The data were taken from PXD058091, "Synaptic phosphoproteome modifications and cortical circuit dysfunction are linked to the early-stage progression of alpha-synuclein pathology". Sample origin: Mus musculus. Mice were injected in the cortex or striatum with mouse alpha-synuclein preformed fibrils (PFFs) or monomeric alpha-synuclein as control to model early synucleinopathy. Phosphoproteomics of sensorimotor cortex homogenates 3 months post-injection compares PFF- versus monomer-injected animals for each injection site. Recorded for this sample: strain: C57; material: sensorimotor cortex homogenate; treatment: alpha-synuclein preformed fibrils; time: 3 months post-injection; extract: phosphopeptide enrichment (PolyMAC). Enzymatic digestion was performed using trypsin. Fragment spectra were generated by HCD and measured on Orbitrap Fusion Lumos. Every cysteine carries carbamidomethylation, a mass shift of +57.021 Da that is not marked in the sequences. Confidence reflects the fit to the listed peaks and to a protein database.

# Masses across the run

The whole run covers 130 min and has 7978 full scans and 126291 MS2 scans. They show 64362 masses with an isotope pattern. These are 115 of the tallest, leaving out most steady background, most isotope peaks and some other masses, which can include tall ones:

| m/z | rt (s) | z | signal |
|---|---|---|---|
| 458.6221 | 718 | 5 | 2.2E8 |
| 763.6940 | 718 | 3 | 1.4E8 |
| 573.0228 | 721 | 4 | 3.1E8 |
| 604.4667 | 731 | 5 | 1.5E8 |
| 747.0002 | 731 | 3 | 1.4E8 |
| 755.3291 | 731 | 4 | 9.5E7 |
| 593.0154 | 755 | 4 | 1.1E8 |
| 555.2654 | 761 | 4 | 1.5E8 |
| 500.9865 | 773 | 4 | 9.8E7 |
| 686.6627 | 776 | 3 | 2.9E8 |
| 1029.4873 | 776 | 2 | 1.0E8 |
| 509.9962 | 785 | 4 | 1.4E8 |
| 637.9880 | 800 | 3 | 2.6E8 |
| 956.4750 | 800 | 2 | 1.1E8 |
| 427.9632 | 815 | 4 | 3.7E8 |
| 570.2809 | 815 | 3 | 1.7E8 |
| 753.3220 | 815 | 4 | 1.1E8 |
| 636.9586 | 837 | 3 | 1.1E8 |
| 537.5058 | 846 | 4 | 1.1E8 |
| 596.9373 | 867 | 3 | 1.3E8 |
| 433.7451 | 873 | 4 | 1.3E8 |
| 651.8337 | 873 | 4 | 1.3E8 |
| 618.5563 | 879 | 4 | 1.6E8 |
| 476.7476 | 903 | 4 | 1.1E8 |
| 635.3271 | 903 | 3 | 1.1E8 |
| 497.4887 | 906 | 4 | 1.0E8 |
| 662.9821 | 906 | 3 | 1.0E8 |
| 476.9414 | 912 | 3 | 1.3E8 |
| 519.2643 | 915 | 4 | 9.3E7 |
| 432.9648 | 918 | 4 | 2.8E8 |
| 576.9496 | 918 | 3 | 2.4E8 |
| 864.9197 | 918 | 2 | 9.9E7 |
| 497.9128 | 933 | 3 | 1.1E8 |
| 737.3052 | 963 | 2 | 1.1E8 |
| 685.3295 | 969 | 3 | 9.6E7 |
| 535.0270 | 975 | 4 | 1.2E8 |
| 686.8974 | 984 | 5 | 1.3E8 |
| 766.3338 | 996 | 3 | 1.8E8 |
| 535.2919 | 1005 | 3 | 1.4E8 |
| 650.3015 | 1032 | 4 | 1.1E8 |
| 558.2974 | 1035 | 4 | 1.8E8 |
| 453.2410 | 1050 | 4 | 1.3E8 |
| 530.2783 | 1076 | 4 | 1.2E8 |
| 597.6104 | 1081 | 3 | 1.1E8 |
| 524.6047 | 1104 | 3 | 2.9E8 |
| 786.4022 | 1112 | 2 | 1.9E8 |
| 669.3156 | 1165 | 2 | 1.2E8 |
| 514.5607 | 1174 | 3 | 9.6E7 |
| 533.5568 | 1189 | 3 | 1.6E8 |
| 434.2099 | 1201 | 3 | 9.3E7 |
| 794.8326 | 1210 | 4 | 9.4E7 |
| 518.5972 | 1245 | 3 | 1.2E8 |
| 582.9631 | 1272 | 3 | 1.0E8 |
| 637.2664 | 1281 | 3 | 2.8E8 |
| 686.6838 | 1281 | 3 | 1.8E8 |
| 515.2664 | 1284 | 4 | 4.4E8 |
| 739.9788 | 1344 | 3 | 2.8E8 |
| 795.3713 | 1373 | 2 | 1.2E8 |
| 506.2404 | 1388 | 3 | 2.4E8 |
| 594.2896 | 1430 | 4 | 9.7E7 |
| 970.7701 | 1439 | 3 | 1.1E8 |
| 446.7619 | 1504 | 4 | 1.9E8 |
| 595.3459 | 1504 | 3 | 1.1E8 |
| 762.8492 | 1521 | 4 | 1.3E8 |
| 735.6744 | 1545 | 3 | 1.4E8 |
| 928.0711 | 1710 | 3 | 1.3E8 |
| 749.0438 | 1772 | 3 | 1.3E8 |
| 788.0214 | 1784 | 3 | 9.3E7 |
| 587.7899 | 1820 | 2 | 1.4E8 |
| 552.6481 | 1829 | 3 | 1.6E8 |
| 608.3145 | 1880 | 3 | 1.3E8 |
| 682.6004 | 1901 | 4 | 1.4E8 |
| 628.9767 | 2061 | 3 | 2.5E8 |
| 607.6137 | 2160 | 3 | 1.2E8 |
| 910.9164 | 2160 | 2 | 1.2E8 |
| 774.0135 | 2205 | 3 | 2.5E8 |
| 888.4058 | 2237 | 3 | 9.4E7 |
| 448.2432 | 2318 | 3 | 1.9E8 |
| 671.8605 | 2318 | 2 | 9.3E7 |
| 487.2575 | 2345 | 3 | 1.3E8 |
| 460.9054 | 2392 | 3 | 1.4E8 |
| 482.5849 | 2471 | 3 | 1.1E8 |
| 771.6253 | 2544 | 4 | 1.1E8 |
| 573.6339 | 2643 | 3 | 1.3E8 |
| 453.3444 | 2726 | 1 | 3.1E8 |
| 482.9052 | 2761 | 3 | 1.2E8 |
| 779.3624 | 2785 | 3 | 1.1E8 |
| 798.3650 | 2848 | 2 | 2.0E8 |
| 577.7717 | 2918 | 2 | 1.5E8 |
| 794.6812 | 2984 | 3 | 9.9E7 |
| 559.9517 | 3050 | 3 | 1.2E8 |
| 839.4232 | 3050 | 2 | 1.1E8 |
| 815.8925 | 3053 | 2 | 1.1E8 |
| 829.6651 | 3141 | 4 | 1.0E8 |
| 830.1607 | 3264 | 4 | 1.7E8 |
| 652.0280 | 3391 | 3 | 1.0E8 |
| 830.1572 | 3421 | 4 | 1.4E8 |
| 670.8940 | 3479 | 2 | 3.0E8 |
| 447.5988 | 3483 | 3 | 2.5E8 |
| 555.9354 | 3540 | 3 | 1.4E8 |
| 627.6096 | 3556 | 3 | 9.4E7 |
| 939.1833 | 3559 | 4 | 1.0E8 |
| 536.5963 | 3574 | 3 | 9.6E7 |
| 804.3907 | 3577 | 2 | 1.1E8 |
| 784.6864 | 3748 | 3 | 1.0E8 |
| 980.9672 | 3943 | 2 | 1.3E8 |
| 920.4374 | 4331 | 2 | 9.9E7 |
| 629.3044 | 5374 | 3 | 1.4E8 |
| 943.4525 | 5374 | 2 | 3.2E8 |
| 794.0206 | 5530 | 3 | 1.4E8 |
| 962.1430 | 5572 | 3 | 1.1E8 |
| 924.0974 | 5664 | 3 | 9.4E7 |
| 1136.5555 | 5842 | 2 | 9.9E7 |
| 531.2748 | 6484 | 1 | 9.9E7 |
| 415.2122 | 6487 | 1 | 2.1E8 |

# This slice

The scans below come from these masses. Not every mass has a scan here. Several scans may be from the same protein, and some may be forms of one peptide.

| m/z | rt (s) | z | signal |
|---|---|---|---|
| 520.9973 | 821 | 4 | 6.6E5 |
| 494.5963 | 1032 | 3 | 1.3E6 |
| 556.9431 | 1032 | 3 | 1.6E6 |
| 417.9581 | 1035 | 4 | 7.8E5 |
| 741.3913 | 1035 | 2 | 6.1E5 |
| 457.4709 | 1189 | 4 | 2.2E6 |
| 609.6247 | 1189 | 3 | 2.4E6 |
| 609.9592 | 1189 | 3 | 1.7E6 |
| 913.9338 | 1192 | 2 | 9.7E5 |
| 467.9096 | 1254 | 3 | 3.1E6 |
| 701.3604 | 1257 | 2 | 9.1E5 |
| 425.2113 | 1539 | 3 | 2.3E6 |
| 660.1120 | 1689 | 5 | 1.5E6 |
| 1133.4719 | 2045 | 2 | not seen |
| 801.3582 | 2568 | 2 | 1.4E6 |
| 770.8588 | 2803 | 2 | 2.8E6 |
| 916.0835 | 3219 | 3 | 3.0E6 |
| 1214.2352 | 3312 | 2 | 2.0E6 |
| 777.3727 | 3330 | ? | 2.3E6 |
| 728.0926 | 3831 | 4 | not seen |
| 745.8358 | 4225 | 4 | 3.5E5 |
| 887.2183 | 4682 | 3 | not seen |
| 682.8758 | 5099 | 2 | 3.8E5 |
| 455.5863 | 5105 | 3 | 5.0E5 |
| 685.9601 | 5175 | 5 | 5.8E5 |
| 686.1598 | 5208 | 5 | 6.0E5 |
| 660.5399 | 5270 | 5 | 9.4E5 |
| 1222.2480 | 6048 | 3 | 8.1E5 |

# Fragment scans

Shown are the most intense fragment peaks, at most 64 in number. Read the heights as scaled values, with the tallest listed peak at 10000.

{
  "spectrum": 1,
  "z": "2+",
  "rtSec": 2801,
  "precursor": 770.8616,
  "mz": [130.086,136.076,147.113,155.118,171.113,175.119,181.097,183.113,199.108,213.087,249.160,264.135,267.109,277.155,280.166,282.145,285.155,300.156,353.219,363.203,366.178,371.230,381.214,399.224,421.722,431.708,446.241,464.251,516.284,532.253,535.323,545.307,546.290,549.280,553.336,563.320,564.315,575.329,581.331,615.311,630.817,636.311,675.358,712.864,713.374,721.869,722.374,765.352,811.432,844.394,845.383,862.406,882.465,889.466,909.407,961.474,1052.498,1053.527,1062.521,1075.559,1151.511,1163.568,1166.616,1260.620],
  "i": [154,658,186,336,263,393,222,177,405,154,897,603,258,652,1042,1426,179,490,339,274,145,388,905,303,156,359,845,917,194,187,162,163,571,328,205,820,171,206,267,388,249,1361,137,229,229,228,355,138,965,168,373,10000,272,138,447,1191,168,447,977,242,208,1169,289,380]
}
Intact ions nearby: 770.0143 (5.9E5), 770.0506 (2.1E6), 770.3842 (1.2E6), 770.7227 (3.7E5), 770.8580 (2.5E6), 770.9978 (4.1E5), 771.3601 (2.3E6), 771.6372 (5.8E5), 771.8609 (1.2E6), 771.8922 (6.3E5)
Assignments:
* 136.076 = immonium Y
* 171.113 = int PT-CO
* 175.119 = y_1
* 181.097 = int PT-H2O
* 183.113 = b_2-H3PO4
* 199.108 = int PT
* 280.166 = b_3-H3PO4
* 282.145 = int PTT-H2O
* 300.156 = int PTT
* 381.214 = b_4-H3PO4
* 399.224 = int PTTV
* 431.708 = y_7^2
* 532.253 = y_4-NH3
* 549.280 = y_4
* 581.331 = b_6-H3PO4
* 630.817 = y_11^2
* 636.311 = y_5
* 721.869 = parent-H3PO4^2
* 722.374 = parent-H3PO4^2+i
* 765.352 = y_6
* 844.394 = y_7-H2O
* 845.383 = y_7-NH3
* 862.406 = y_7
* 961.474 = y_8
* 1062.521 = y_9
* 1163.568 = y_10
* 1260.620 = y_11
First choice: S(+79.97)LPTTVPESPNYR
Probability: 0.90
Protein: La-related protein 1 (Larp1, Q6ZQ58)

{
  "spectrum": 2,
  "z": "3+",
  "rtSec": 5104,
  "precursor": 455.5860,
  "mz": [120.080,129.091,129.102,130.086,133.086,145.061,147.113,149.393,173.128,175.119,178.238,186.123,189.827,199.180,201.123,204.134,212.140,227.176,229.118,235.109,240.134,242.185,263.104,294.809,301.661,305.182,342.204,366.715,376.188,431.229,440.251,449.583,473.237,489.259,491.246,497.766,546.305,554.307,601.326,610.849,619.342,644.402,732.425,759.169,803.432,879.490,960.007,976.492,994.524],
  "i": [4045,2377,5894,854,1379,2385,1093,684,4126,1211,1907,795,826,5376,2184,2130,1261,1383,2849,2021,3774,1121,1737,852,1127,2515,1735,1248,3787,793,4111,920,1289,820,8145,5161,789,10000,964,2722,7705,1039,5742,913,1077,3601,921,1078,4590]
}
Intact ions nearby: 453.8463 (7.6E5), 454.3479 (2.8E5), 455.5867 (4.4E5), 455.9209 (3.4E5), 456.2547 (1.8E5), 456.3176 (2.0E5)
Assignments:
* 120.080 = immonium F
* 129.102 = y_1-H2O
* 130.086 = y_1-NH3
* 145.061 = b_2
* 147.113 = y_1
* 173.128 = int SL-CO
* 186.123 = y_2-H2O
* 199.180 = int LL-CO
* 201.123 = int SL
* 204.134 = y_2
* 227.176 = int LL
* 229.118 = int LD
* 235.109 = int DF-CO
* 240.134 = b_3-H2O
* 242.185 = int LK
* 263.104 = int DF
* 301.661 = y_6-NH3^2
* 305.182 = y_3
* 342.204 = int LLD
* 366.715 = y_7^2
* 376.188 = int LDF
* 440.251 = y_8^2
* 449.583 = parent-H2O^3
* 473.237 = y_5-H2O
* 491.246 = y_5
* 497.766 = y_9^2
* 554.307 = y_10^2
* 601.326 = y_6-H2O
* 610.849 = y_11^2
* 619.342 = y_6
* 732.425 = y_7
* 879.490 = y_8
* 994.524 = y_9
First choice: GSLLDFLKGETGK
Probability: 0.99
Protein: Proto-oncogene tyrosine-protein kinase Src (Src, P05480)

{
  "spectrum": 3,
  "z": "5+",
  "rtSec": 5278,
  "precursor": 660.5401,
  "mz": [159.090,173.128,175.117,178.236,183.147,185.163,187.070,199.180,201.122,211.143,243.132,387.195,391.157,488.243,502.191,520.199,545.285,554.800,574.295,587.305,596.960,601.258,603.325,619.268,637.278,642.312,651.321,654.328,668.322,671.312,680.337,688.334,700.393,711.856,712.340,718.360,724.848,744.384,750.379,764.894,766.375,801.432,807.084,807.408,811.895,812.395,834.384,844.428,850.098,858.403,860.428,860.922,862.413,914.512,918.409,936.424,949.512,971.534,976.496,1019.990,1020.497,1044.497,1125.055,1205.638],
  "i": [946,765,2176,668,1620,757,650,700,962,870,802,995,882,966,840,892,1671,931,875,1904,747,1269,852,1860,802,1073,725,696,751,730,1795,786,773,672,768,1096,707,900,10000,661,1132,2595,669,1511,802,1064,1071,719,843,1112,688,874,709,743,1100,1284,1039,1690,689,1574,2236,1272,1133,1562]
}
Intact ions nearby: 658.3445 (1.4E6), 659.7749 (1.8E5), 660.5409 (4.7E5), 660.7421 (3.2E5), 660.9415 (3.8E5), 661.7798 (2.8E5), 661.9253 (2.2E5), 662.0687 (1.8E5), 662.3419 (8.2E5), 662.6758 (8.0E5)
Assignments:
* 159.090 = immonium W
* 173.128 = int TV-CO
* 175.117 = y_1
* 183.147 = int LP-CO
* 187.070 = int EG
* 201.122 = int TV
* 211.143 = int LP
* 243.132 = int LE
* 387.195 = y_3
* 488.243 = y_4
* 520.199 = b_5-H2O
* 554.800 = y_10^2
* 587.305 = y_5
* 603.325 = y_11^2
* 619.268 = b_6-H2O
* 637.278 = b_6
* 651.321 = y_17^3
* 680.337 = y_18^3
* 700.393 = y_6
* 750.379 = y_20^3
* 764.894 = y_13^2
* 801.432 = y_7
* 807.084 = y_22^3
* 850.098 = y_23^3
* 914.512 = y_8
* 918.409 = b_9-H2O
* 936.424 = b_9
* 971.534 = y_9
* 976.496 = y_17^2
* 1019.990 = y_18^2
* 1020.497 = y_18^2+i
* 1125.055 = y_20^2
* 1205.638 = y_11
First choice: ESGYTVLEGLPLSTQGHHWPHGITIVTPDR picked at isotope +1
Probability: 0.98
Protein: ArfGAP with dual PH domains 1 (Adap1, E9PY16)

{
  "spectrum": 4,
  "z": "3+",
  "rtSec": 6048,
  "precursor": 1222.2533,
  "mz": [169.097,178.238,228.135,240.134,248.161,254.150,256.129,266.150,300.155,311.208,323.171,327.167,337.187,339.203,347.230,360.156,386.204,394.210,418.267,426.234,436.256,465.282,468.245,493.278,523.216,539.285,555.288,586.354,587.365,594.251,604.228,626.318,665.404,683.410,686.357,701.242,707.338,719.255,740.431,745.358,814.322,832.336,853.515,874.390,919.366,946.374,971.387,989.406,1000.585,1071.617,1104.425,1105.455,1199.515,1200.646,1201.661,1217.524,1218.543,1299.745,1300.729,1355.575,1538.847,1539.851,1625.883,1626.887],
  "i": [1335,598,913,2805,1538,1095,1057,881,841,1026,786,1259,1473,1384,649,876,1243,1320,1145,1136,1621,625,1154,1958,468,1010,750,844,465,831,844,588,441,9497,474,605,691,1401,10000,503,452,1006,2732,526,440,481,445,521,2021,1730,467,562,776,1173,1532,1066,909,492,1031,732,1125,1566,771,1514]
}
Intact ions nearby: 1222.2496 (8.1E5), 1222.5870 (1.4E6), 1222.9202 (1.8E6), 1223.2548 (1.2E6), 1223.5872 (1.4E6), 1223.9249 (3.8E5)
Assignments:
* 169.097 = int PA
* 228.135 = int LN
* 240.134 = int PAA
* 248.161 = y_2
* 254.150 = b_3-H2O
* 256.129 = int SPA
* 266.150 = int PPA
* 300.155 = int AVE
* 323.171 = int GPPA
* 327.167 = int SPAA
* 337.187 = int PPAA
* 339.203 = int PAAV
* 347.230 = y_3
* 360.156 = int PFD
* 386.204 = b_4
* 418.267 = y_4
* 436.256 = int PPAAV
* 468.245 = int PAAVE
* 539.285 = int PAAVEA
* 586.354 = y_6
* 604.228 = int PFDED
* 665.404 = y_7-H2O
* 683.410 = y_7
* 719.255 = int PFDEDD
* 740.431 = y_8
* 745.358 = b_7
* 853.515 = y_9
* 874.390 = b_8
* 989.406 = b_9
* 1000.585 = y_10
* 1071.617 = y_11
* 1199.515 = b_11-H2O
* 1200.646 = y_12
* 1217.524 = b_11
* 1299.745 = y_13
* 1538.847 = y_16
* 1539.851 = y_16+i
* 1625.883 = y_17
First choice: ASLNPFDEDDLSS(+79.97)PTEGAISPAAVEAFLGPPAAVTK
Probability: 0.60
Lower-ranked matches: ASLNPFDEDDLSSPTEGAIS(+79.97)PAAVEAFLGPPAAVTK [0.15]; ASLNPFDEDDLS(+79.97)SPTEGAISPAAVEAFLGPPAAVTK [0.10]; ASLNPFDEDDLSSPT(+79.97)EGAISPAAVEAFLGPPAAVTK [0.10]
These differ only in where the modification sits.
Protein: Rabenosyn-5 (Rbsn, Q80Y56)

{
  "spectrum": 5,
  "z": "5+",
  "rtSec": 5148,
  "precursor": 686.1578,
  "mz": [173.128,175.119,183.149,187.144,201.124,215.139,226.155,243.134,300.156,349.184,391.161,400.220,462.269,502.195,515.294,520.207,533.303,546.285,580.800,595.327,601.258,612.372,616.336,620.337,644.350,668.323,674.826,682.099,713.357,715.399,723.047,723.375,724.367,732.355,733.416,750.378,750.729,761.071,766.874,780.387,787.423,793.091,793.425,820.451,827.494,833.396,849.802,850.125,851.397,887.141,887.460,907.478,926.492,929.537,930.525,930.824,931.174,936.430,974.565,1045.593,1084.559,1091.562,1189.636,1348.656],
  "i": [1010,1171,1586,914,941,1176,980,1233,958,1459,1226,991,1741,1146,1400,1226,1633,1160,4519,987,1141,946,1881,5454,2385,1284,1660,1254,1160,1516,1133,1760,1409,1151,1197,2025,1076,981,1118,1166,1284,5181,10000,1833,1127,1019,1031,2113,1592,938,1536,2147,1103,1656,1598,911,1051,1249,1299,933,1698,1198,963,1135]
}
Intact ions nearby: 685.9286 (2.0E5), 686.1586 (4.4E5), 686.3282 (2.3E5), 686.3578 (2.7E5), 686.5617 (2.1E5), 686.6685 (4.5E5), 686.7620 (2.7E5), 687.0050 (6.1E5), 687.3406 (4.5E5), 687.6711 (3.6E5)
Assignments:
* 300.156 = y_5-NH3^2
* 515.294 = y_4
* 520.207 = b_5-H2O
* 616.336 = y_5
* 715.399 = y_6
* 723.375 = y_19^3
* 732.355 = b_7-H2O
* 750.378 = b_7
* 761.071 = y_20^3
* 793.425 = y_21^3
* 820.451 = y_14-NH3^2
* 833.396 = b_23^3
* 850.125 = y_23^3
* 929.537 = y_8
* 930.824 = y_25^3
* 936.430 = b_9
* 1084.559 = y_19^2
* 1189.636 = y_21^2
First choice: ESGYTVLEGLPLSTQ(+0.98)GHHWPHGITIVTPDRK
Probability: 0.25
Lower-ranked matches: ESGYTVLEGLPLSTQGHHWPHGITIVTPDRK picked at isotope +1 [0.05]; anything else [0.70]
Either deamidation, or the instrument picked a heavier isotope.
Protein: ArfGAP with dual PH domains 1 (Adap1, E9PY16), if the peptide is right

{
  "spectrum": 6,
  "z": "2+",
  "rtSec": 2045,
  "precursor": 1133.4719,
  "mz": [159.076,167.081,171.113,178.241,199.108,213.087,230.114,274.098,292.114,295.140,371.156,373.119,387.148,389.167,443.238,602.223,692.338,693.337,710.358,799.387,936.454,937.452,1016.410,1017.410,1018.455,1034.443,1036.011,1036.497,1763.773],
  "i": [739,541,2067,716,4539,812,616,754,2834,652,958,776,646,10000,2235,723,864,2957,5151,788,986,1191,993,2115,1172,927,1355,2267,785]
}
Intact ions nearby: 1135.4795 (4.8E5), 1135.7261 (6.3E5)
Assignments:
* 159.076 = int SA
* 171.113 = int PT-CO
* 199.108 = int PT
* 213.087 = int PD
* 230.114 = int TQ
* 274.098 = y_3-H2O
* 292.114 = y_3
* 371.156 = y_4-H2O
* 373.119 = int PDC
* 389.167 = y_4
* 443.238 = b_4
* 602.223 = int PDCTQ
* 710.358 = b_7-H3PO4
* 936.454 = b_9-H3PO4
* 1016.410 = b_9-H2O
* 1017.410 = b_9-NH3
* 1034.443 = b_9
First choice: QSARPST(+79.97)PEPDCTQLEPTGD
Probability: 0.55
Lower-ranked matches: QSARPS(+79.97)TPEPDCTQLEPTGD [0.35]
These differ only in where the modification sits.
Protein: TBC1 domain family member 1 (Tbc1d1, Q60949)

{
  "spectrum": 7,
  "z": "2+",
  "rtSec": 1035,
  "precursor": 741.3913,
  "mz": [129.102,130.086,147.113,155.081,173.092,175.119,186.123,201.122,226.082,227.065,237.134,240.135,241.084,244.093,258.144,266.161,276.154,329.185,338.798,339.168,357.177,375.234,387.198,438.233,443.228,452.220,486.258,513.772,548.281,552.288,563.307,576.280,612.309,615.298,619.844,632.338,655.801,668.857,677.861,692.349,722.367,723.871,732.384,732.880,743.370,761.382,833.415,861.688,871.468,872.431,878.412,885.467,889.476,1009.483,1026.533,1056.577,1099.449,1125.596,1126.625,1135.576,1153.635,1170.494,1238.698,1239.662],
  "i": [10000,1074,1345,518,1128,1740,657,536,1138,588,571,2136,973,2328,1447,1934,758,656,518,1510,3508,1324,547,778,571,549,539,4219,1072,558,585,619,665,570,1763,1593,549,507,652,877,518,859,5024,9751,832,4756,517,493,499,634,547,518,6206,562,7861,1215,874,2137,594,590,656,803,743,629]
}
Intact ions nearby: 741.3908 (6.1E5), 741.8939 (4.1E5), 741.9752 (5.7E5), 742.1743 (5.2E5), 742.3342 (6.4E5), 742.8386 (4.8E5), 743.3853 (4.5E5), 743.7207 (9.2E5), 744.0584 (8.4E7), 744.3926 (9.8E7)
Assignments:
* 175.119 = y_1
* 201.122 = int LS
* 226.082 = b_2-H2O
* 227.065 = b_2-NH3
* 237.134 = int VH
* 240.135 = int KE-H2O
* 244.093 = b_2
* 258.144 = int KE
* 266.161 = int HK
* 329.185 = a_3
* 339.168 = b_3-H2O
* 357.177 = b_3
* 375.234 = y_3
* 438.233 = b_4-H2O
* 486.258 = y_4-H2O
* 513.772 = y_8^2
* 563.307 = y_9^2
* 576.280 = b_5-NH3
* 615.298 = y_5-NH3
* 619.844 = y_10^2
* 632.338 = y_5
* 668.857 = y_11-NH3^2
* 732.384 = parent-H2O^2
* 732.880 = parent-NH3^2
* 743.370 = y_6-H2O
* 761.382 = y_6
* 833.415 = b_7-NH3
* 871.468 = y_7-H2O
* 872.431 = y_7-NH3
* 889.476 = y_7
* 1026.533 = y_8
* 1125.596 = y_9
* 1238.698 = y_10
First choice: QDLVHKEQELSR
Probability: 0.99
Protein: F-box only protein 41 (Fbxo41, Q6NS60)

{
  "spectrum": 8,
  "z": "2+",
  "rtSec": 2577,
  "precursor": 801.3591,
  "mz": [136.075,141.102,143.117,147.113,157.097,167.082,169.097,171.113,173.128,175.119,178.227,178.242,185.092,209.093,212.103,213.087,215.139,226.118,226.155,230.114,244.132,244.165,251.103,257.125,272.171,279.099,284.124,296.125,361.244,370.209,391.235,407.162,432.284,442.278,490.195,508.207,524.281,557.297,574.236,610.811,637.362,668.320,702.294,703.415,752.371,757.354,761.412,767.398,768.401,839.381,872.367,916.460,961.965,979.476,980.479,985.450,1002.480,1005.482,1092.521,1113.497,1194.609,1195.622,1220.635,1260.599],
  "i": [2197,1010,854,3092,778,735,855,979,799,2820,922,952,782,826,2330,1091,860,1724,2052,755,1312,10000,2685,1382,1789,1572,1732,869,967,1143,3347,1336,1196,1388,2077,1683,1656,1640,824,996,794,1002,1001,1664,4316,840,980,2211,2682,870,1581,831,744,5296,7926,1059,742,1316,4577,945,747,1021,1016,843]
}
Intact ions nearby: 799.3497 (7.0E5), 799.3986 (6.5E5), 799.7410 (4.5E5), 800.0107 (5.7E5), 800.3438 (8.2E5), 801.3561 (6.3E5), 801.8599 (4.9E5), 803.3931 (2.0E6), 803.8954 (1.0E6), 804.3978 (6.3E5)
Assignments:
* 147.113 = y_1
* 169.097 = b_2-H3PO4
* 226.155 = y_2-H2O
* 244.165 = y_2
* 284.124 = b_3-H3PO4
* 391.235 = y_3
* 610.811 = y_10^2
* 668.320 = y_11^2
* 752.371 = parent-H3PO4^2
* 761.412 = y_6
* 872.367 = b_8-H3PO4
* 985.450 = b_9-H3PO4
* 1005.482 = y_8
* 1092.521 = y_9
* 1113.497 = b_10-H3PO4
* 1220.635 = y_10
* 1260.599 = b_11-H3PO4
First choice: S(+79.97)VDKSDEELQFPK
Probability: 0.99
Protein: Protein spire homolog 1 (Spire1, Q52KF3)

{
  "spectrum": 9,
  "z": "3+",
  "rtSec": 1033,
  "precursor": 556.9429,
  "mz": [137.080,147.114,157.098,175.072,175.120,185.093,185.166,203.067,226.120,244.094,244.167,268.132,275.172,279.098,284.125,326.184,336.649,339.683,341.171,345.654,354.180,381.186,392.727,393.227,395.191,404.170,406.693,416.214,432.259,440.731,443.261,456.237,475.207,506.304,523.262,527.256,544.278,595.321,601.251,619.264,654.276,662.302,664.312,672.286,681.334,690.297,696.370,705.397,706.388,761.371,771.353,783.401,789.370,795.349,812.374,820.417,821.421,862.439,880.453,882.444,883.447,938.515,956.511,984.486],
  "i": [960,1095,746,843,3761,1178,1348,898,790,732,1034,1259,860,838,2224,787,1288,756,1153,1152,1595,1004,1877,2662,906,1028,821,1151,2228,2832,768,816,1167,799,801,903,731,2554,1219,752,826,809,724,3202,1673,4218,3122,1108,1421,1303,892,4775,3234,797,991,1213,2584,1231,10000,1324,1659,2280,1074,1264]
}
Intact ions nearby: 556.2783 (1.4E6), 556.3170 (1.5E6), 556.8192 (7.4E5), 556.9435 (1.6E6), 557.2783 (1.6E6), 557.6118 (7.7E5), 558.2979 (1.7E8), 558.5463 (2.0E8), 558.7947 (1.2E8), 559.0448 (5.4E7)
Assignments:
* 157.098 = int PS-CO
* 175.120 = y_1
* 185.093 = int PS
* 336.649 = b_7-H2O^2
* 339.683 = y_6-H2O^2
* 345.654 = b_7^2
* 395.191 = b_8^2
* 404.170 = b_3
* 432.259 = y_4
* 440.731 = y_8^2
* 475.207 = b_4
* 595.321 = y_5
* 601.251 = b_6-H2O
* 619.264 = b_6
* 662.302 = a_7
* 672.286 = b_7-H2O
* 690.297 = b_7
* 696.370 = y_6
* 761.371 = a_8
* 771.353 = b_8-H2O
* 783.401 = y_7
* 789.370 = b_8
* 862.439 = y_8-H2O
* 880.453 = y_8
First choice: EHHAGSAVPSTYAVSR
Probability: 0.99
Protein: F-box only protein 41 (Fbxo41, Q6NS60)

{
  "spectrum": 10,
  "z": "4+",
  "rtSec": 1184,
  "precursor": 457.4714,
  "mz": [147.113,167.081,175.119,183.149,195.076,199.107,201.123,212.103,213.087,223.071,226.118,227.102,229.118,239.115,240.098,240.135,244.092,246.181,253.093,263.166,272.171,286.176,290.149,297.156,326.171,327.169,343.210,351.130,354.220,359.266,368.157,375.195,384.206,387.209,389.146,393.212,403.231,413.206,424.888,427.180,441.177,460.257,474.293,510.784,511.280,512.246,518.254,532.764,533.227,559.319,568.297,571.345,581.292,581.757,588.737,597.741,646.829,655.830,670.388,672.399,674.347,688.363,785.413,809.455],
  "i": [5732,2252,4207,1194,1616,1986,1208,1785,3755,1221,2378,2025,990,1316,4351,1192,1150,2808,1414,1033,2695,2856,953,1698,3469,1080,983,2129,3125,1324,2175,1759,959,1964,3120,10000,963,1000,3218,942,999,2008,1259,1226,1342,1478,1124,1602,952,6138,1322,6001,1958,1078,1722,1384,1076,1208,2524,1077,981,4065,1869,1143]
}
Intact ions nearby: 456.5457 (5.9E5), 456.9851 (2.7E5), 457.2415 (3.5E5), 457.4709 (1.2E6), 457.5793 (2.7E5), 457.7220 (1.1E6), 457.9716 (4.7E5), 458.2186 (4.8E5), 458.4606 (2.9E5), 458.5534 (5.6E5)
Assignments:
* 147.113 = y_1
* 240.098 = b_2-H2O
* 246.181 = y_2
* 286.176 = y_5^2
* 326.171 = int PDI
* 359.266 = y_3
* 368.157 = b_3-H2O
* 474.293 = y_4
* 571.345 = y_5
* 646.829 = y_11-H2O^2
* 655.830 = y_11^2
* 672.399 = y_6
* 809.455 = y_7
First choice: EQQMDEKEHTPDIVK
Probability: 0.99
Protein: Rabenosyn-5 (Rbsn, Q80Y56)

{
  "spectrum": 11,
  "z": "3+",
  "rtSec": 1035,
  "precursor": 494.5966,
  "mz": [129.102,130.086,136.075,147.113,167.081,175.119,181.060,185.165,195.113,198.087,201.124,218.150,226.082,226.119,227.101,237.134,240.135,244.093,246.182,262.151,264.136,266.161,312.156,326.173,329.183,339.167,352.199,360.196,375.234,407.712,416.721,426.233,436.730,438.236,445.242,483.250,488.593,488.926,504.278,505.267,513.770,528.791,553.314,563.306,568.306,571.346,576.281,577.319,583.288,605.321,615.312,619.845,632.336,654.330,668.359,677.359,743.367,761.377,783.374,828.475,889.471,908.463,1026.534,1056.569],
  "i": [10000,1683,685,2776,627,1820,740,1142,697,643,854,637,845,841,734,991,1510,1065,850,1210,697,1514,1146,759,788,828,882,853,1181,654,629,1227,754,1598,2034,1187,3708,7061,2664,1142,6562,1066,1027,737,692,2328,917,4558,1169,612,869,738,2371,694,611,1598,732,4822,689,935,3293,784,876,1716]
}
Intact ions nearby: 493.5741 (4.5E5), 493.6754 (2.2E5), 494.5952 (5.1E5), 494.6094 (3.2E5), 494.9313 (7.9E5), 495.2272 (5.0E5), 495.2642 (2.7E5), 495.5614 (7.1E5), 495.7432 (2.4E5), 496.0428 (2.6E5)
The same neutral mass as scan 7, at another charge and at about the same time. Shared peaks include that scan's y_3, y_5, y_6, y_7, y_8, y_8^2, y_9^2 and y_10^2.
Assignments:
* 175.119 = y_1
* 201.124 = int LS
* 226.082 = b_2-H2O
* 237.134 = int VH
* 244.093 = b_2
* 262.151 = y_2
* 266.161 = int HK
* 329.183 = a_3
* 339.167 = b_3-H2O
* 352.199 = b_6-H2O^2
* 375.234 = y_3
* 416.721 = b_7-H2O^2
* 436.730 = y_7-NH3^2
* 438.236 = b_4-H2O
* 445.242 = y_7^2
* 488.593 = parent-H2O^3
* 504.278 = y_4
* 513.770 = y_8^2
* 563.306 = y_9^2
* 576.281 = b_5-NH3
* 615.312 = y_5-NH3
* 619.845 = y_10^2
* 632.336 = y_5
* 654.330 = b_11^2
* 668.359 = y_11-H2O^2
* 677.359 = y_11^2
* 743.367 = y_6-H2O
* 761.377 = y_6
* 889.471 = y_7
* 1026.534 = y_8
First choice: QDLVHKEQELSR
Probability: 0.99
Protein: F-box only protein 41 (Fbxo41, Q6NS60)
Probably mixed in: KEAPPMEKPEVVK, charge 3, m/z 494.61; its peaks: y_1 147.113, y_2 246.182, b_4 426.233, y_5 571.346, b_7 783.374, y_9 1056.569

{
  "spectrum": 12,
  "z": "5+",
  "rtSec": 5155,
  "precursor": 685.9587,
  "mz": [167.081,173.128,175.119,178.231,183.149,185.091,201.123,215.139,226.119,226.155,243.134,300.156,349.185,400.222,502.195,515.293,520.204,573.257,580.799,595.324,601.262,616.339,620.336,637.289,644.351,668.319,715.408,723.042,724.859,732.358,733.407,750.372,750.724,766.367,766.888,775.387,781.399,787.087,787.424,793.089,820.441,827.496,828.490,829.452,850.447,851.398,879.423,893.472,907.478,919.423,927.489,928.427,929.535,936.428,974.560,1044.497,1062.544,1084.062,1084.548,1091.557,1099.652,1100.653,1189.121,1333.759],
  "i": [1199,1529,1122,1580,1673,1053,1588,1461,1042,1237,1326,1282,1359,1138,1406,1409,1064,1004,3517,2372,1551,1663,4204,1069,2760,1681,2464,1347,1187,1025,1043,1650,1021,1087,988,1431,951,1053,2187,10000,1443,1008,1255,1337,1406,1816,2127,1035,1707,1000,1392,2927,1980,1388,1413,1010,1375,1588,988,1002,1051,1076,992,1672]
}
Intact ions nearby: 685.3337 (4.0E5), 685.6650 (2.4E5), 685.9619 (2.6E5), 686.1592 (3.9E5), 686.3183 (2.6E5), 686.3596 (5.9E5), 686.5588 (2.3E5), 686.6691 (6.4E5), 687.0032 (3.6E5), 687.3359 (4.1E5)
Assignments:
* 300.156 = y_5-NH3^2
* 515.293 = y_4
* 520.204 = b_5-H2O
* 616.339 = y_5
* 637.289 = b_6
* 715.408 = y_6
* 723.042 = y_19^3
* 732.358 = b_7-H2O
* 750.372 = b_7
* 793.089 = y_21^3
* 820.441 = y_14-NH3^2
* 828.490 = y_7
* 879.423 = b_8
* 929.535 = y_8
* 936.428 = b_9
* 1084.062 = y_19^2
* 1099.652 = y_10
* 1100.653 = y_10+i
* 1189.121 = y_21^2
* 1333.759 = y_12
First choice: ESGYTVLEGLPLSTQGHHWPHGITIVTPDRK
Probability: 0.90
Protein: ArfGAP with dual PH domains 1 (Adap1, E9PY16)

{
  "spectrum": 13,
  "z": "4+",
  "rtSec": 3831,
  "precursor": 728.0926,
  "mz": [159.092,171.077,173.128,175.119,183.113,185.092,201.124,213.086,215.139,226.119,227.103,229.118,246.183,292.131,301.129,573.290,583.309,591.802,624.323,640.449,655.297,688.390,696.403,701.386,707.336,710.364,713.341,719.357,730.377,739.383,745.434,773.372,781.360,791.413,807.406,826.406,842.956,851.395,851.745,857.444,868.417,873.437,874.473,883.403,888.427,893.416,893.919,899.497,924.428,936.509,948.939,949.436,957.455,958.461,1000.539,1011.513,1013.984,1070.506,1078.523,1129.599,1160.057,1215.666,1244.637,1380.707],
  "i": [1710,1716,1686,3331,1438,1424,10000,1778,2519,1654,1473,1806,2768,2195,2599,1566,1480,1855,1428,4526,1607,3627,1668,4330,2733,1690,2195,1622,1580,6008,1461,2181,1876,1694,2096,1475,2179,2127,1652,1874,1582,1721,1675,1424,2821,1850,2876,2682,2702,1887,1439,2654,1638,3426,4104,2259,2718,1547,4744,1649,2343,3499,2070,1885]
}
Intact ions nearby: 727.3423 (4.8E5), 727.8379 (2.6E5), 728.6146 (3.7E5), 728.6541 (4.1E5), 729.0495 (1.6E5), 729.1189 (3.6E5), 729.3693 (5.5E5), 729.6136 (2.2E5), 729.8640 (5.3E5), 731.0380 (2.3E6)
Assignments:
* 201.124 = a_2
* 229.118 = b_2
* 246.183 = y_2
* 773.372 = y_18^3
* 781.360 = y_12^2
* 851.395 = y_20^3
* 857.444 = y_7-NH3
* 874.473 = y_7
* 893.416 = y_14^2
* 893.919 = y_14^2+i
* 948.939 = y_15-NH3^2
* 949.436 = b_15^2
* 957.455 = y_15^2
* 1011.513 = y_8
* 1013.984 = y_16^2
First choice: DLQSFYQLQSHYEEEHLEDRDVK picked at isotope +1
Probability: 0.65
Lower-ranked matches: anything else [0.35]
Protein: Rabenosyn-5 (Rbsn, Q80Y56), if the peptide is right

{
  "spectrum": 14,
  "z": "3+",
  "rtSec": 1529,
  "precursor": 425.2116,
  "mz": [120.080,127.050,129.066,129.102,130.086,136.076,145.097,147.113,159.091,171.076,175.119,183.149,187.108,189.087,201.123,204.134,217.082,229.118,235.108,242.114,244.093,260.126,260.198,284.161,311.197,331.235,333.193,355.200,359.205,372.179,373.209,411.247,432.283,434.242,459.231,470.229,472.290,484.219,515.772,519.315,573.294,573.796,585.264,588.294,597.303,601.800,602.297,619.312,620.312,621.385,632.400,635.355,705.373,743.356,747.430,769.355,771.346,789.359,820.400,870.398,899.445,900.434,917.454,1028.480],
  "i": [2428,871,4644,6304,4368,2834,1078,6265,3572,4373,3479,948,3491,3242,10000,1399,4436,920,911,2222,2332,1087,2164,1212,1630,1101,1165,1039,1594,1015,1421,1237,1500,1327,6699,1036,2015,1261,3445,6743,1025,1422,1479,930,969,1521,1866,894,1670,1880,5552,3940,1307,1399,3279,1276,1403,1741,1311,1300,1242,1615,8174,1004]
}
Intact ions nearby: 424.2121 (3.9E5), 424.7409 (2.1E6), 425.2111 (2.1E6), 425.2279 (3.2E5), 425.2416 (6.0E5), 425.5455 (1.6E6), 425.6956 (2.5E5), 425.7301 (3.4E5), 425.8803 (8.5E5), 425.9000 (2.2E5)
Assignments:
* 129.066 = b_2
* 129.102 = y_1-H2O
* 130.086 = y_1-NH3
* 147.113 = y_1
* 159.091 = immonium W
* 244.093 = b_3
* 333.193 = y_2
* 434.242 = y_3
* 459.231 = y_7^2
* 484.219 = int PDRD
* 515.772 = y_8^2
* 573.294 = y_9^2
* 573.796 = y_9^2+i
* 585.264 = int PDRDT
* 601.800 = y_10^2
* 602.297 = y_10^2+i
* 705.373 = y_5
* 771.346 = int PDRDTW
* 820.400 = y_6
* 899.445 = y_7-H2O
* 900.434 = y_7-NH3
* 917.454 = y_7
First choice: AGDLPDRDTWK
Probability: 0.99
Protein: Sodium- and chloride-dependent GABA transporter 1 (Slc6a1, P31648)
Probably mixed in: TDISTALK, charge 2, m/z 424.74; its peaks: b_2 217.082, y_2 260.198, y_3 331.235, y_4 432.283, y_5 519.315, y_6 632.400, y_7 747.430

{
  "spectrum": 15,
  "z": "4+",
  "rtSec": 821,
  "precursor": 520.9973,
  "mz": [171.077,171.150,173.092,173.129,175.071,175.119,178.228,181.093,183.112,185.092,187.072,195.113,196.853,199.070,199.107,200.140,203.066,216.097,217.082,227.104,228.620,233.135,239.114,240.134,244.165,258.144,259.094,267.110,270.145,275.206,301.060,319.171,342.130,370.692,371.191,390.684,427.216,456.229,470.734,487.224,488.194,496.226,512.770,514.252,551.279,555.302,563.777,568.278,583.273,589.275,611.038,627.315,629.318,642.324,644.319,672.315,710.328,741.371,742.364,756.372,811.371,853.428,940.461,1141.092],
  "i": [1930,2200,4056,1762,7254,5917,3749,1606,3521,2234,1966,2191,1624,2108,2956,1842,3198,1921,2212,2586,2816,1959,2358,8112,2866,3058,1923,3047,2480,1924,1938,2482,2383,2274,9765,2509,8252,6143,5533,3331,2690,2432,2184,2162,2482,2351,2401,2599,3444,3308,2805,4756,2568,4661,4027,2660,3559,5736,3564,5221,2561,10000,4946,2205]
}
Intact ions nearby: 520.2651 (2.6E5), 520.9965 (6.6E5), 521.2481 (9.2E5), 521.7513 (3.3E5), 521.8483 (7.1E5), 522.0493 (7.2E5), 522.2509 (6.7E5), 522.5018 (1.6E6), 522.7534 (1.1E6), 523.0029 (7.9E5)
Assignments:
* 175.071 = a_2
* 175.119 = y_1
* 203.066 = b_2
* 228.620 = y_4^2
* 319.171 = y_3
* 427.216 = y_8^2
* 456.229 = y_4
* 470.734 = y_9^2
* 555.302 = y_5
* 589.275 = y_17^3
* 642.324 = y_6
* 756.372 = y_7
* 811.371 = b_8-H2O
* 853.428 = y_8
* 940.461 = y_9
First choice: DSLSTHTSPSQSPNSVHGSR
Probability: 0.99
Protein: Rabenosyn-5 (Rbsn, Q80Y56)

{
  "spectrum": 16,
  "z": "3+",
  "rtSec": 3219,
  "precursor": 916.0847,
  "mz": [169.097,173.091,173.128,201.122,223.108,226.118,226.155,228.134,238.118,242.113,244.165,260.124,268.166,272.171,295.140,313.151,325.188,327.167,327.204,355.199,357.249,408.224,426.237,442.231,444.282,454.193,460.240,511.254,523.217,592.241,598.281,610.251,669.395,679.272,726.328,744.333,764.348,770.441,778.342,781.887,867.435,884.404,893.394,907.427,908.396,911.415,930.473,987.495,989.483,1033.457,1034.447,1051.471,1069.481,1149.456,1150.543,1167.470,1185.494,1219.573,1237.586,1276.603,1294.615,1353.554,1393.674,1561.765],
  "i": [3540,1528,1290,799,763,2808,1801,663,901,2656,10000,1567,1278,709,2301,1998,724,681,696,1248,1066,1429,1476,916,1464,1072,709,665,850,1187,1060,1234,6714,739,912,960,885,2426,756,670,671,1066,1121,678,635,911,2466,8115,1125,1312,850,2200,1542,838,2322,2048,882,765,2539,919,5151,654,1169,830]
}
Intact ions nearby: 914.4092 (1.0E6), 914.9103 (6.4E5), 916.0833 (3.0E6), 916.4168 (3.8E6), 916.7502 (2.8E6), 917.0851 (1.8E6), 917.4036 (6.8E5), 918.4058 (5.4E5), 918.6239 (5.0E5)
Assignments:
* 169.097 = int PA
* 173.091 = b_2
* 173.128 = int SI-CO
* 201.122 = int SI
* 226.118 = int PQ
* 226.155 = y_2-H2O
* 228.134 = int AVG
* 242.113 = b_3-H2O
* 244.165 = y_2
* 260.124 = b_3
* 268.166 = int PAV
* 295.140 = int PQS-H2O
* 313.151 = int PQS
* 325.188 = int PAVG
* 327.167 = int TPQ
* 355.199 = b_4-H2O
* 357.249 = y_3
* 426.237 = int PQSL
* 442.231 = b_5-H2O
* 444.282 = y_4
* 460.240 = b_5
* 669.395 = y_6
* 770.441 = y_7
* 930.473 = y_8
* 987.495 = y_9
* 1150.543 = y_10
* 1219.573 = y_11-H2O
* 1237.586 = y_11
* 1276.603 = y_12-H2O
* 1294.615 = y_12
* 1353.554 = b_14
* 1393.674 = y_13
* 1561.765 = y_15
First choice: TASISSS(+79.97)PSEGTPAVGSYGCTPQSLPK
Probability: 0.60
Lower-ranked matches: TASISSSPSEGT(+79.97)PAVGSYGCTPQSLPK [0.15]; TASISSSPS(+79.97)EGTPAVGSYGCTPQSLPK [0.10]; TASISS(+79.97)SPSEGTPAVGSYGCTPQSLPK [0.10]
These differ only in where the modification sits.
Protein: La-related protein 1 (Larp1, Q6ZQ58)

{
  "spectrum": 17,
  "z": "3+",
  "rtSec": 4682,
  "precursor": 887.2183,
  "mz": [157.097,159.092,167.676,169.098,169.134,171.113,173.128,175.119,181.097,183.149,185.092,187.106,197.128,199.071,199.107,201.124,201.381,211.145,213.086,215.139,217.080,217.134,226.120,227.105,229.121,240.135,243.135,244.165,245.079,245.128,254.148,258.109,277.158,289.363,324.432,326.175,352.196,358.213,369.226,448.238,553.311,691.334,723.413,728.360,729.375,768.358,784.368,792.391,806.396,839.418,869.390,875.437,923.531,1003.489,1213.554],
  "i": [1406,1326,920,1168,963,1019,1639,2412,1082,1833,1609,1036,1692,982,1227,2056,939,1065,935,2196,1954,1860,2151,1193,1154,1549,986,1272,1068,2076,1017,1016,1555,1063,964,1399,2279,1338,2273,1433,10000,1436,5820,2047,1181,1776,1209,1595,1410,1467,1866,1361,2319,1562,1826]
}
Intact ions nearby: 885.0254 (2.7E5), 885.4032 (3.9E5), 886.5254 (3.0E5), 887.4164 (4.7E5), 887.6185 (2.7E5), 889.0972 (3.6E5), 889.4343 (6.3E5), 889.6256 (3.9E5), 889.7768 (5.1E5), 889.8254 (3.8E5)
Assignments: none made
First choice: none found

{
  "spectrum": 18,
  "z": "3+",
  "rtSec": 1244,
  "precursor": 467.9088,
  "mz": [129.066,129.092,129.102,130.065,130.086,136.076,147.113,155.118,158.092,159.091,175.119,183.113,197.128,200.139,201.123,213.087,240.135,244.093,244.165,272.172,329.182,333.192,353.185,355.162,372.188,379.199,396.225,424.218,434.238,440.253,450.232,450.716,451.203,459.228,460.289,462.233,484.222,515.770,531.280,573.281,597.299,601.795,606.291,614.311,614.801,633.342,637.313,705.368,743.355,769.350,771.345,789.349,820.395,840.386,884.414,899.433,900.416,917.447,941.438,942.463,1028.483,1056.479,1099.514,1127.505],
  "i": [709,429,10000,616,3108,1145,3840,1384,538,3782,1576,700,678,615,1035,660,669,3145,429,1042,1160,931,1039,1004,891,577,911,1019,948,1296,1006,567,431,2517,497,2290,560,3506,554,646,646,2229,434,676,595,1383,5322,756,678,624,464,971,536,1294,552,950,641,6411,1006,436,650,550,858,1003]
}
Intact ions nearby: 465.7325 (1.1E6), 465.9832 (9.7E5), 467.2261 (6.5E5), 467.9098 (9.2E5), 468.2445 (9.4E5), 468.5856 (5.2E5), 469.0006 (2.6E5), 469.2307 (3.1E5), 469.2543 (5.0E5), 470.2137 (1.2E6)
Relative to scan 14, this peptide measures about 128.09 Da heavier. The peaks in common include that scan's y_3, y_5, y_6, y_7, y_7^2, y_8^2, y_9^2 and y_10^2. Moved by the same mass: that scan's b_3 to 372.188 (b_4 here).
Assignments:
* 129.066 = int AG
* 129.102 = y_1-H2O
* 130.086 = y_1-NH3
* 147.113 = y_1
* 159.091 = immonium W
* 183.113 = b_2-NH3
* 200.139 = b_2
* 213.087 = int PD
* 240.135 = b_3-NH3
* 244.093 = int AGD
* 333.192 = y_2
* 353.185 = y_5^2
* 355.162 = b_4-NH3
* 372.188 = b_4
* 434.238 = y_3
* 450.716 = y_7-NH3^2
* 459.228 = y_7^2
* 462.233 = parent-NH3^3
* 515.770 = y_8^2
* 573.281 = y_9^2
* 601.795 = y_10^2
* 637.313 = y_11^2
* 705.368 = y_5
* 771.345 = int PDRDTW
* 820.395 = y_6
* 899.433 = y_7-H2O
* 900.416 = y_7-NH3
* 917.447 = y_7
First choice: KAGDLPDRDTWK
Probability: 0.99
Protein: Sodium- and chloride-dependent GABA transporter 1 (Slc6a1, P31648)

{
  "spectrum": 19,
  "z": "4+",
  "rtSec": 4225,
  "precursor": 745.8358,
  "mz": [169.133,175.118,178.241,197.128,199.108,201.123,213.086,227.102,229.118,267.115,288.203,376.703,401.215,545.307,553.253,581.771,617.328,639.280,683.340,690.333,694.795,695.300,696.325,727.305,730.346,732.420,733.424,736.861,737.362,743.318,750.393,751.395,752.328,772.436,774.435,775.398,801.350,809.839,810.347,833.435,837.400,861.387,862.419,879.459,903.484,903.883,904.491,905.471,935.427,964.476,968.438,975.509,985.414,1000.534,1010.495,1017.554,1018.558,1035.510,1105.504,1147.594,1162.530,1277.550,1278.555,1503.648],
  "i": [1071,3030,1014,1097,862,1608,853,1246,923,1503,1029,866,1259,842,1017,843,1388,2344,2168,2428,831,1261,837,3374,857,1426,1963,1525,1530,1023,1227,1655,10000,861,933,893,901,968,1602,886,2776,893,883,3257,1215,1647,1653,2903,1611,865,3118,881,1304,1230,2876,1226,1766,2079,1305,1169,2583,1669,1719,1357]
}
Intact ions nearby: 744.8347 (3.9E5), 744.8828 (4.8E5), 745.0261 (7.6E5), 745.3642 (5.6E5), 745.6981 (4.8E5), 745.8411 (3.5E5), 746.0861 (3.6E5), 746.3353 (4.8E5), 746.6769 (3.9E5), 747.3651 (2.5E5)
Assignments:
* 175.118 = y_1
* 288.203 = y_2
* 581.771 = b_10^2
* 639.280 = b_11^2
* 743.318 = y_12-H2O^2
* 752.328 = y_12^2
* 1162.530 = b_10
* 1277.550 = b_11
* 1278.555 = b_11+i
* 1503.648 = y_12
First choice: DNVAREGCIFDLSDS(+79.97)SVTRDM(+15.99)DILR
Probability: 0.20
Lower-ranked matches: DNVAREGCIFDLSDSS(+79.97)VTRDM(+15.99)DILR [0.15]; DNVAREGCIFDLS(+79.97)DSSVTRDM(+15.99)DILR [0.10]; anything else [0.55]
These differ only in where the modification sits.
Protein: N-terminal Xaa-Pro-Lys N-methyltransferase 2 (Ntmt2, B2RXM4), if the peptide is right

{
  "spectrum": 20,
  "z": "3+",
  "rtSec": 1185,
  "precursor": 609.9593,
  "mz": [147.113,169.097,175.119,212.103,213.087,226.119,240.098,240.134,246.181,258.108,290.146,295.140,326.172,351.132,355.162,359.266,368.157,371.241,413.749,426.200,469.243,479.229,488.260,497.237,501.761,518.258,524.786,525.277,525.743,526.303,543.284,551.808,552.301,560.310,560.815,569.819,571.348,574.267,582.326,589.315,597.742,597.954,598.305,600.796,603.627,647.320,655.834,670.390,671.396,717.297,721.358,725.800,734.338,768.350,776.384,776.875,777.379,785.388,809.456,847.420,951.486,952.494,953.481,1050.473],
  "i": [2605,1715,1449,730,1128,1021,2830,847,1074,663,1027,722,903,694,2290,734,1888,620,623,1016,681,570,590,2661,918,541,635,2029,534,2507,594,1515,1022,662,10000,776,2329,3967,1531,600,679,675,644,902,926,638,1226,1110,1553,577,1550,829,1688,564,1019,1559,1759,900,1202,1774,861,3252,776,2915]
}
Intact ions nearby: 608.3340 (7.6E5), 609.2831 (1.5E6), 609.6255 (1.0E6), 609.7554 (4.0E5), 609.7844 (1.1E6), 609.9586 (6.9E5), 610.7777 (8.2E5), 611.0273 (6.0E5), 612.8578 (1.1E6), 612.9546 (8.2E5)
Assignments:
* 147.113 = y_1
* 240.098 = b_2-H2O
* 246.181 = y_2
* 258.108 = b_2
* 326.172 = int PDI
* 359.266 = y_3
* 368.157 = b_3-H2O
* 524.786 = y_9-H2O^2
* 525.277 = y_9-NH3^2
* 571.348 = y_5
* 589.315 = y_10-H2O^2
* 603.627 = parent-H2O^3
* 647.320 = y_11-NH3^2
* 655.834 = y_11^2
* 721.358 = y_12^2
* 725.800 = b_12-H2O^2
* 776.384 = y_13-H2O^2
* 776.875 = y_13-NH3^2
* 777.379 = y_13-NH3^2+i
* 785.388 = y_13^2
* 809.456 = y_7
First choice: EQQMDEKEHTPDIVK picked at isotope +1
Probability: 0.99
Protein: Rabenosyn-5 (Rbsn, Q80Y56)

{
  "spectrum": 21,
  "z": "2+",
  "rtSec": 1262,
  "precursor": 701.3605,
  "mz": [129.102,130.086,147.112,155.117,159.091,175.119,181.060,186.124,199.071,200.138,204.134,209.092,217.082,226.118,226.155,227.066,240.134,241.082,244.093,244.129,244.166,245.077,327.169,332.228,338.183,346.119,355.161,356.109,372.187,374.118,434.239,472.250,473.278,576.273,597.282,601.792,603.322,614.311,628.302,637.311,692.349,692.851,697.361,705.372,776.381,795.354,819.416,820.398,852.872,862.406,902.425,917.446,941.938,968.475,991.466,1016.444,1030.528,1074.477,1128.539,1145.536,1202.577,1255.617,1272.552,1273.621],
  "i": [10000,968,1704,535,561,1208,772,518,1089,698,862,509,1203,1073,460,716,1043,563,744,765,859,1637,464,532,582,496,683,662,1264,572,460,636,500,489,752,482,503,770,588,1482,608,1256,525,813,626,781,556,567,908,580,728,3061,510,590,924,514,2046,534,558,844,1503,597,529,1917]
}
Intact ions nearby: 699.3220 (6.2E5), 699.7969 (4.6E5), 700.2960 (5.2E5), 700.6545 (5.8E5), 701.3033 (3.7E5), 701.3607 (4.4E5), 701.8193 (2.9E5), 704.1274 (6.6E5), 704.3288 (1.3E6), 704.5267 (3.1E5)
The same neutral mass as scan 18, in a different charge state and at about the same time. Shared peaks include scan 18's b_4, y_1, y_3, y_5, y_6, y_7, y_10^2 and y_11^2.
Assignments:
* 129.102 = y_1-H2O
* 130.086 = y_1-NH3
* 147.112 = y_1
* 159.091 = immonium W
* 200.138 = b_2
* 240.134 = b_3-NH3
* 244.093 = int AGD
* 355.161 = b_4-NH3
* 372.187 = b_4
* 434.239 = y_3
* 601.792 = y_10^2
* 628.302 = b_11^2
* 637.311 = y_11^2
* 692.349 = parent-H2O^2
* 692.851 = parent-NH3^2
* 697.361 = b_7
* 705.372 = y_5
* 820.398 = y_6
* 917.446 = y_7
* 968.475 = b_9
* 1030.528 = y_8
* 1128.539 = y_9-NH3
* 1145.536 = y_9
* 1202.577 = y_10
* 1255.617 = b_11
* 1273.621 = y_11
First choice: KAGDLPDRDTWK
Probability: 0.99
Protein: Sodium- and chloride-dependent GABA transporter 1 (Slc6a1, P31648)

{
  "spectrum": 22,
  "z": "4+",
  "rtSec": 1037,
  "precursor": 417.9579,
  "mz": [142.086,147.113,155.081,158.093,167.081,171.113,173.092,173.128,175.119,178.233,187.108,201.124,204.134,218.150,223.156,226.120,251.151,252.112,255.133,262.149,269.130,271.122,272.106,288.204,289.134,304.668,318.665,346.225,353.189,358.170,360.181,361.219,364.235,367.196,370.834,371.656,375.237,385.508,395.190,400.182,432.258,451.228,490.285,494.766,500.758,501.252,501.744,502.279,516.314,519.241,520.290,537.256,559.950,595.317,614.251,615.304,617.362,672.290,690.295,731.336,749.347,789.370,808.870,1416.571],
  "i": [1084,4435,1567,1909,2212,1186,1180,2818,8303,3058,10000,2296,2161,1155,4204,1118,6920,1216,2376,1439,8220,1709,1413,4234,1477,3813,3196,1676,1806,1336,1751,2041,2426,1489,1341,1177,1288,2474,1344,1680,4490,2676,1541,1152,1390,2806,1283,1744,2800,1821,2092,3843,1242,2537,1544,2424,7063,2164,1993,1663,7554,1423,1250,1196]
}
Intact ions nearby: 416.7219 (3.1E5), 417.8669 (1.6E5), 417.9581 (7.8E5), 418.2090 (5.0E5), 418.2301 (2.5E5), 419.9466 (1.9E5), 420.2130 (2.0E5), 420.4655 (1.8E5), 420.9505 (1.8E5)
The same neutral mass as scan 9, at another charge and at about the same time. Shared peaks include that scan's b_7, b_8, b_8^2, y_1, y_4 and y_5.
Assignments:
* 158.093 = y_1-NH3
* 175.119 = y_1
* 262.149 = y_2
* 361.219 = y_3
* 395.190 = b_8^2
* 432.258 = y_4
* 595.317 = y_5
* 672.290 = b_7-H2O
* 690.295 = b_7
* 789.370 = b_8
First choice: EHHAGSAVPSTYAVSR
Probability: 0.90
Protein: F-box only protein 41 (Fbxo41, Q6NS60)

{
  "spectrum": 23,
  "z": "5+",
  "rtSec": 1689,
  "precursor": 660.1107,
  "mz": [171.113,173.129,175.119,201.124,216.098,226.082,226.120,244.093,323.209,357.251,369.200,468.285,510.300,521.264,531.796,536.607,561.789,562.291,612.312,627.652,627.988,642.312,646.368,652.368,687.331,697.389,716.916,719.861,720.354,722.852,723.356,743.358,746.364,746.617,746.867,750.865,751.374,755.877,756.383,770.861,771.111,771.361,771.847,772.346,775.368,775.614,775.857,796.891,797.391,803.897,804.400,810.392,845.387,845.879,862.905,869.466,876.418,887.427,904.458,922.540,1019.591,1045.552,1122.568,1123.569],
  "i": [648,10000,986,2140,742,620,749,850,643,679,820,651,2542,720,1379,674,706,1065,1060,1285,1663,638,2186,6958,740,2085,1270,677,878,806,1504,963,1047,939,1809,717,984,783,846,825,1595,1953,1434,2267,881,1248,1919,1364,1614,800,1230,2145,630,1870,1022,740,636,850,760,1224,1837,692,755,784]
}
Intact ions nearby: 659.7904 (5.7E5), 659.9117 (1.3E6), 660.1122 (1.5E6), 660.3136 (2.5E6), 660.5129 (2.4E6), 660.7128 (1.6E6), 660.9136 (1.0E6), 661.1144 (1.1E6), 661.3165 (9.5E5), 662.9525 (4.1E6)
Assignments:
* 175.119 = y_1
* 369.200 = y_3
* 561.789 = y_11^2
* 562.291 = y_11^2+i
* 612.312 = y_12^2
* 627.988 = y_19^3
* 687.331 = b_14-H3PO4^2
* 719.861 = y_14^2
* 722.852 = b_15-H3PO4^2
* 723.356 = b_15-H3PO4^2+i
* 746.364 = y_15-H2O^2
* 746.867 = y_15-NH3^2
* 771.847 = b_15^2
* 772.346 = b_15^2+i
* 803.897 = y_16^2
* 804.400 = y_16^2+i
* 810.392 = y_8
* 845.387 = b_16^2
* 904.458 = y_18-NH3^2
* 1122.568 = y_11
* 1123.569 = y_11+i
First choice: RSLEPS(+79.97)ENVHGAGGAFPASQTPSKPASADGHR picked at isotope +1
Probability: 0.40
Lower-ranked matches: RS(+79.97)LEPSENVHGAGGAFPASQTPSKPASADGHR picked at isotope +1 [0.35]; RS(+79.97)LEPSENVHGAGGAFPASQ(+0.98)TPSKPASADGHR [0.15]
Protein: Proto-oncogene tyrosine-protein kinase Src (Src, P05480)

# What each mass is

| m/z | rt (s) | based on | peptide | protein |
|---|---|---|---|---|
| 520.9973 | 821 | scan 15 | DSLSTHTSPSQSPNSVHGSR | Rbsn |
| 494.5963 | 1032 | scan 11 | QDLVHKEQELSR | Fbxo41 |
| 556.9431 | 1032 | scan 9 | EHHAGSAVPSTYAVSR | Fbxo41 |
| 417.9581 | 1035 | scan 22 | EHHAGSAVPSTYAVSR | Fbxo41 |
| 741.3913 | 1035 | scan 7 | QDLVHKEQELSR | Fbxo41 |
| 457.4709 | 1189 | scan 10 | EQQMDEKEHTPDIVK | Rbsn |
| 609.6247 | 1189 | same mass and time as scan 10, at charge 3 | EQQMDEKEHTPDIVK | Rbsn |
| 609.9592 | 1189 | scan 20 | EQQMDEKEHTPDIVK picked at isotope +1 | Rbsn |
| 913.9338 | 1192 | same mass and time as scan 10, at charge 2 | EQQMDEKEHTPDIVK | Rbsn |
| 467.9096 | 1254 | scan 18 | KAGDLPDRDTWK | Slc6a1 |
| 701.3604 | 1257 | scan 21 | KAGDLPDRDTWK | Slc6a1 |
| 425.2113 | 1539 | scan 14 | AGDLPDRDTWK | Slc6a1 |
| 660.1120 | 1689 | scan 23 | RSLEPS(+79.97)ENVHGAGGAFPASQTPSKPASADGHR picked at isotope +1 (modification uncertain) | Src |
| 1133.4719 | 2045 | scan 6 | QSARPST(+79.97)PEPDCTQLEPTGD (site uncertain) | Tbc1d1 |
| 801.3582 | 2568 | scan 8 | S(+79.97)VDKSDEELQFPK | Spire1 |
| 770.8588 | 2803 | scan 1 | S(+79.97)LPTTVPESPNYR | Larp1 |
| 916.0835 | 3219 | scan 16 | TASISSS(+79.97)PSEGTPAVGSYGCTPQSLPK (site uncertain) | Larp1 |
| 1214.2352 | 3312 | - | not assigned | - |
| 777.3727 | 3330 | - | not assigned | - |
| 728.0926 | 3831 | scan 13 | DLQSFYQLQSHYEEEHLEDRDVK picked at isotope +1 (uncertain) | Rbsn, if the peptide is right |
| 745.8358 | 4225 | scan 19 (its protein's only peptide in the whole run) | DNVAREGCIFDLSDS(+79.97)SVTRDM(+15.99)DILR (only a guess) | Ntmt2, if the peptide is right (rests on one peptide) |
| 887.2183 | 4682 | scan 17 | not assigned | - |
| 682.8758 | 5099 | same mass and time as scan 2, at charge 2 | GSLLDFLKGETGK | Src |
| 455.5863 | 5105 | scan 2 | GSLLDFLKGETGK | Src |
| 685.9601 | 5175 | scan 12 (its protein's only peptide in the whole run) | ESGYTVLEGLPLSTQGHHWPHGITIVTPDRK | Adap1 (rests on one peptide) |
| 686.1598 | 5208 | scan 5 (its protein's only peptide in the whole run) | ESGYTVLEGLPLSTQ(+0.98)GHHWPHGITIVTPDRK (only a guess) | Adap1, if the peptide is right (rests on one peptide) |
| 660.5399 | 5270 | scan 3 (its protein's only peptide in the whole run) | ESGYTVLEGLPLSTQGHHWPHGITIVTPDR picked at isotope +1 | Adap1 (rests on one peptide) |
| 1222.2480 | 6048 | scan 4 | ASLNPFDEDDLSS(+79.97)PTEGAISPAAVEAFLGPPAAVTK (site uncertain) | Rbsn |

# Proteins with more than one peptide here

- Scans 1 and 16: 2 peptides of La-related protein 1 (Larp1, Q6ZQ58). These scans cover residues 743-755 and 822-848 of its 1072 residues.
- Scans 2 and 23: 2 peptides of Proto-oncogene tyrosine-protein kinase Src (Src, P05480). These scans cover residues 16-47 and 346-358 of its 535 residues.
- Scans 3 and 12: 2 peptides of ArfGAP with dual PH domains 1 (Adap1, E9PY16). These scans cover residues 303-333 of its 374 residues. Scan 5 may belong here too.
- Scans 4, 10, 15 and 20: 3 peptides of Rabenosyn-5 (Rbsn, Q80Y56). These scans cover residues 207-226, 262-276 and 623-658 of its 783 residues. Scan 13 may belong here too.
- Scans 7, 9, 11 and 22: 2 peptides of F-box only protein 41 (Fbxo41, Q6NS60). These scans cover residues 286-297 and 377-392 of its 873 residues.
- Scans 14, 18 and 21: 2 peptides of Sodium- and chloride-dependent GABA transporter 1 (Slc6a1, P31648). These scans cover residues 37-48 of its 599 residues.